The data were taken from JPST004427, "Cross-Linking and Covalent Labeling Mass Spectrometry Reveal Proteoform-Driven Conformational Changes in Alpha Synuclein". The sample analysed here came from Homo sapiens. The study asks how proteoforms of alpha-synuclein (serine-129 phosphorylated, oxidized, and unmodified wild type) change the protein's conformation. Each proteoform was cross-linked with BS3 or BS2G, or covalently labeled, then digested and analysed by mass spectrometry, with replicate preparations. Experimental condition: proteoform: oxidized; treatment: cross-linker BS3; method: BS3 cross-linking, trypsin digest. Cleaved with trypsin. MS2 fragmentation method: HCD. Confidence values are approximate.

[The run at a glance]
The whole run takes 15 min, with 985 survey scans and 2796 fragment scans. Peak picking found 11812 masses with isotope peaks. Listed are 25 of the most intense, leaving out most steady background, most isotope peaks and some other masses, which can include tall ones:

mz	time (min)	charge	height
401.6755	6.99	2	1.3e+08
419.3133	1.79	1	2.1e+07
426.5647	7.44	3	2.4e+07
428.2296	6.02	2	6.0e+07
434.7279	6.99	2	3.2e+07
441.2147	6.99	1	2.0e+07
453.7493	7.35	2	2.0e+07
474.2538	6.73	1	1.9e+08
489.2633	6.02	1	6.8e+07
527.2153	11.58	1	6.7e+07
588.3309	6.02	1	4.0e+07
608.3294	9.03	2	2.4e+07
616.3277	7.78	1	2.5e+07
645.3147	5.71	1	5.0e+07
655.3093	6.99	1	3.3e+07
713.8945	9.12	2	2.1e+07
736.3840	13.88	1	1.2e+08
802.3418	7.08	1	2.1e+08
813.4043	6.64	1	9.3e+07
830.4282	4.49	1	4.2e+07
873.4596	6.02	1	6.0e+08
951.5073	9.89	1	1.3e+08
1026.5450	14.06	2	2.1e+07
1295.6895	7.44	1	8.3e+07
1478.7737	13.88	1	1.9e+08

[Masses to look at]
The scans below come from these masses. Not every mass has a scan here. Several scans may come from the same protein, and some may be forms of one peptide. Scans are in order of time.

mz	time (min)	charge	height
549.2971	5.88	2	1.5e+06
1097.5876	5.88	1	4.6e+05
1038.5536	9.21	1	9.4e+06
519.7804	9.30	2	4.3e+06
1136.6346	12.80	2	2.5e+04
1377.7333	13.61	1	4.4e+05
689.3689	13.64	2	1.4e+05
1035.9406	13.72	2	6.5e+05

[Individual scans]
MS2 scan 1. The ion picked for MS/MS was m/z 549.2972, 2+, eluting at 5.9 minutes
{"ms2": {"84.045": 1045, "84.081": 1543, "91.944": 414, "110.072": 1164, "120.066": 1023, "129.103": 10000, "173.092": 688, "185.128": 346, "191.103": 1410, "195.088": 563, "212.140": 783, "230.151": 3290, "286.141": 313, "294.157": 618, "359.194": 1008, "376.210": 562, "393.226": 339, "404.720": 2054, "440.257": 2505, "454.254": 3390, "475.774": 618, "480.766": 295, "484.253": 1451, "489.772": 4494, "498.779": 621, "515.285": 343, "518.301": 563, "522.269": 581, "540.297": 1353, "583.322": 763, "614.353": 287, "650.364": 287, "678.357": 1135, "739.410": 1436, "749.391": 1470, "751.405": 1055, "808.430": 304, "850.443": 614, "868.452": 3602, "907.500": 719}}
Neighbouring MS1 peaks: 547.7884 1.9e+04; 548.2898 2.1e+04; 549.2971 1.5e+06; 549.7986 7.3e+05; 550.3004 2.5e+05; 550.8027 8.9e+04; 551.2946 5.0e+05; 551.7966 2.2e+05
Best candidate: TKEGVVHGVAT (confident, 99%)
Assignments:
- imm(E-H2O), 84.045
- imm(K-NH3), 84.081
- imm(H), 110.072
- y1, 120.066
- y2-H2O, 173.092
- y2, 191.103
- internal-HG, 195.088
- b2-H2O, 212.140
- b2, 230.151
- internal-EGV, 286.141
- internal-VHG, 294.157
- b3, 359.194
- b7 2+, 376.210
- internal-GVVH, 393.226
- b8 2+, 404.720
- b9 2+, 454.254
- b10-H2O 2+, 480.766
- y5, 484.253
- b10 2+, 489.772
- y10 2+, 498.779
- b5, 515.285
- prec-H2O 2+, 540.297
- y6, 583.322
- b6, 614.353
- y8, 739.410
- b7, 751.405
- b8, 808.430
- y9-H2O, 850.443
- y9, 868.452
- b9, 907.500

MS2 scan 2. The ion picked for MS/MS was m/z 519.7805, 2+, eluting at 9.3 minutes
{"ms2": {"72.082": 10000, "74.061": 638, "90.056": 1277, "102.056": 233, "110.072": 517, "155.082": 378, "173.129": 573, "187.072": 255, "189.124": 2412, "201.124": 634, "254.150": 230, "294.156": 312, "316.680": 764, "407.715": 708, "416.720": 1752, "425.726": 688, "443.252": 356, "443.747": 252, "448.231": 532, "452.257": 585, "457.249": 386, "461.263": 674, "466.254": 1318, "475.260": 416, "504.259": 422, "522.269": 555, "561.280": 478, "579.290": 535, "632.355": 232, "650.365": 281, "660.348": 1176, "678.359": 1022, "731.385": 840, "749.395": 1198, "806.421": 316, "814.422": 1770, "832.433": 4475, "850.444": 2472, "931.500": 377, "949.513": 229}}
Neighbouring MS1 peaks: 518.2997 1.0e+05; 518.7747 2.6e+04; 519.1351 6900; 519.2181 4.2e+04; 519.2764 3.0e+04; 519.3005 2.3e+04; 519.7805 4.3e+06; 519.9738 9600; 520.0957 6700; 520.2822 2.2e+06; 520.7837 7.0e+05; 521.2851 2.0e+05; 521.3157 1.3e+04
Best candidate: EGVVHGVATVA (confident, 99%)
Assignments:
- imm(V), 72.082
- imm(T), 74.061
- y1, 90.056
- a1, 102.056
- imm(H), 110.072
- internal-TV-CO, 173.129
- b2, 187.072
- y2, 189.124
- internal-TV, 201.124
- internal-VHG, 294.156
- b9-H2O 2+, 416.720
- b9 2+, 425.726
- b10-H2O 2+, 466.254
- b10 2+, 475.260
- b5-H2O, 504.259
- b5, 522.269
- b6-H2O, 561.280
- b6, 579.290
- a7, 650.365
- b7-H2O, 660.348
- b7, 678.359
- b8-H2O, 731.385
- b8, 749.395
- b9-H2O, 832.433
- b9, 850.444
- b10-H2O, 931.500
- b10, 949.513

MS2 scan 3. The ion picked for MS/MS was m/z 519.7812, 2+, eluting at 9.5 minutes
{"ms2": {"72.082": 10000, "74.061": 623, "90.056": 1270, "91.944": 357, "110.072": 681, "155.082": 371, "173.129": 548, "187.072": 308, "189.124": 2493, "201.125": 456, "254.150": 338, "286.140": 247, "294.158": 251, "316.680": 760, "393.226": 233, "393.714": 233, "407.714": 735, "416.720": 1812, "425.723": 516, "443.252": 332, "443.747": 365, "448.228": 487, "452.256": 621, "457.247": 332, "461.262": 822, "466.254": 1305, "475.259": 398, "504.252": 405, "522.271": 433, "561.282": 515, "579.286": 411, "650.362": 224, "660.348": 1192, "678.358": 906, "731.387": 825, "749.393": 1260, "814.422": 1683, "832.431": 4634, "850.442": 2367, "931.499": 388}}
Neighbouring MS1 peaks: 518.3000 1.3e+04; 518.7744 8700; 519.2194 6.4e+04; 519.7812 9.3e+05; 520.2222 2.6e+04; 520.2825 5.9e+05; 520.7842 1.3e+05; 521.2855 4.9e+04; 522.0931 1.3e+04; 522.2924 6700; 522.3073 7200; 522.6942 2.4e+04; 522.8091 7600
Same precursor as scan 2 and at about the same time. The peaks in common include that scan's b6, b7, b8, b9, b9 2+, b10 2+, y1 and y2.
Best candidate: EGVVHGVATVA (confident, 99%)
Assignments:
- imm(V), 72.082
- imm(T), 74.061
- y1, 90.056
- imm(H), 110.072
- internal-TV-CO, 173.129
- b2, 187.072
- y2, 189.124
- internal-TV, 201.125
- b3, 286.140
- internal-VHG, 294.158
- internal-GVVH, 393.226
- b9-H2O 2+, 416.720
- b9 2+, 425.723
- b10-H2O 2+, 466.254
- b10 2+, 475.259
- b5-H2O, 504.252
- b5, 522.271
- b6-H2O, 561.282
- b6, 579.286
- a7, 650.362
- b7-H2O, 660.348
- b7, 678.358
- b8-H2O, 731.387
- b8, 749.393
- b9-H2O, 832.431
- b9, 850.442
- b10-H2O, 931.499

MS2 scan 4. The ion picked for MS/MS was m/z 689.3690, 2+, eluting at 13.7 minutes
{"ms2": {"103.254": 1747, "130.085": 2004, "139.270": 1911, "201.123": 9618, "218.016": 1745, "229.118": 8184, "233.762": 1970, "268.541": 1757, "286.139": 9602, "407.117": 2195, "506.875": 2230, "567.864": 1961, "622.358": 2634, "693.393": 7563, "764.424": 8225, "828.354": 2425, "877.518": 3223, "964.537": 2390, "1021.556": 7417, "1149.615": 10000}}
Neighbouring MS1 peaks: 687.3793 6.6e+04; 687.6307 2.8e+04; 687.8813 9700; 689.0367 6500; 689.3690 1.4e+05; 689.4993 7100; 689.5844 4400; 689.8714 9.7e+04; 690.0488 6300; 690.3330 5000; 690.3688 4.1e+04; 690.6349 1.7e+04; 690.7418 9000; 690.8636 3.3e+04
Best candidate: VEGAGSIAAATGFVK (confident, 99%)
Assignments:
- y1-NH3, 130.085
- a2, 201.123
- b2, 229.118
- b3, 286.139
- y6, 622.358
- y7, 693.393
- y8, 764.424
- y9, 877.518
- y10, 964.537
- y11, 1021.556
- y13, 1149.615

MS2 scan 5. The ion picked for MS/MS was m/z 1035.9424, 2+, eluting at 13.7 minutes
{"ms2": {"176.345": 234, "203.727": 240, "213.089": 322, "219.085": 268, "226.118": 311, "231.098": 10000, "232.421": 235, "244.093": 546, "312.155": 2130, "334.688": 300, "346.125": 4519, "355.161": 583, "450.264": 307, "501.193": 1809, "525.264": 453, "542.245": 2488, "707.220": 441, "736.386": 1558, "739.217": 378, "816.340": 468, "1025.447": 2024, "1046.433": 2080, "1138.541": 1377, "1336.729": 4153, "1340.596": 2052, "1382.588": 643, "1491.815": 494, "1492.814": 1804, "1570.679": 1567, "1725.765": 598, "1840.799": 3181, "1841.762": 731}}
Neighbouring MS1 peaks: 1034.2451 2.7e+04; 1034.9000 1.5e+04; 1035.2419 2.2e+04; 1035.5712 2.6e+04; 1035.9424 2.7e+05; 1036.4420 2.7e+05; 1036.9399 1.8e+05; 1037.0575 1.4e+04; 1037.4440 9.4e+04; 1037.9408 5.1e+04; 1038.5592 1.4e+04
Best candidate: NEEGAPQEGILEDM[+15.9949]PVDPD (probable, 90%)
Assignments:
- y2-H2O, 213.089
- internal-PQ, 226.118
- y2, 231.098
- b2, 244.093
- internal-PVD, 312.155
- y3, 346.125
- internal-PQE, 355.161
- b5, 501.193
- internal-PQEGI, 525.264
- y5, 542.245
- b10, 1025.447
- y9, 1046.433
- b11, 1138.541
- y14, 1570.679
- b16, 1725.765
- b17, 1840.799

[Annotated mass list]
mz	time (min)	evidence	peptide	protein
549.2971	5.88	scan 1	TKEGVVHGVAT	SNCA
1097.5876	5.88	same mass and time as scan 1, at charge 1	TKEGVVHGVAT	SNCA
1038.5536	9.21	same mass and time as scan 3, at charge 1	EGVVHGVATVA	SNCA
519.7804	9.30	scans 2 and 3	EGVVHGVATVA	SNCA
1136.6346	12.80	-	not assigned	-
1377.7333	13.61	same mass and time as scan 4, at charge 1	VEGAGSIAAATGFVK	SNCA
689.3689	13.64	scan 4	VEGAGSIAAATGFVK	SNCA
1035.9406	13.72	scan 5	NEEGAPQEGILEDM[+15.9949]PVDPD	SNCA

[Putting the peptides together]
- Scans 1, 2, 3, 4 and 5: 4 peptides of Alpha-synuclein (SNCA, P37840). These scans cover residues 44-56, 82-96 and 103-121 of its 140 residues.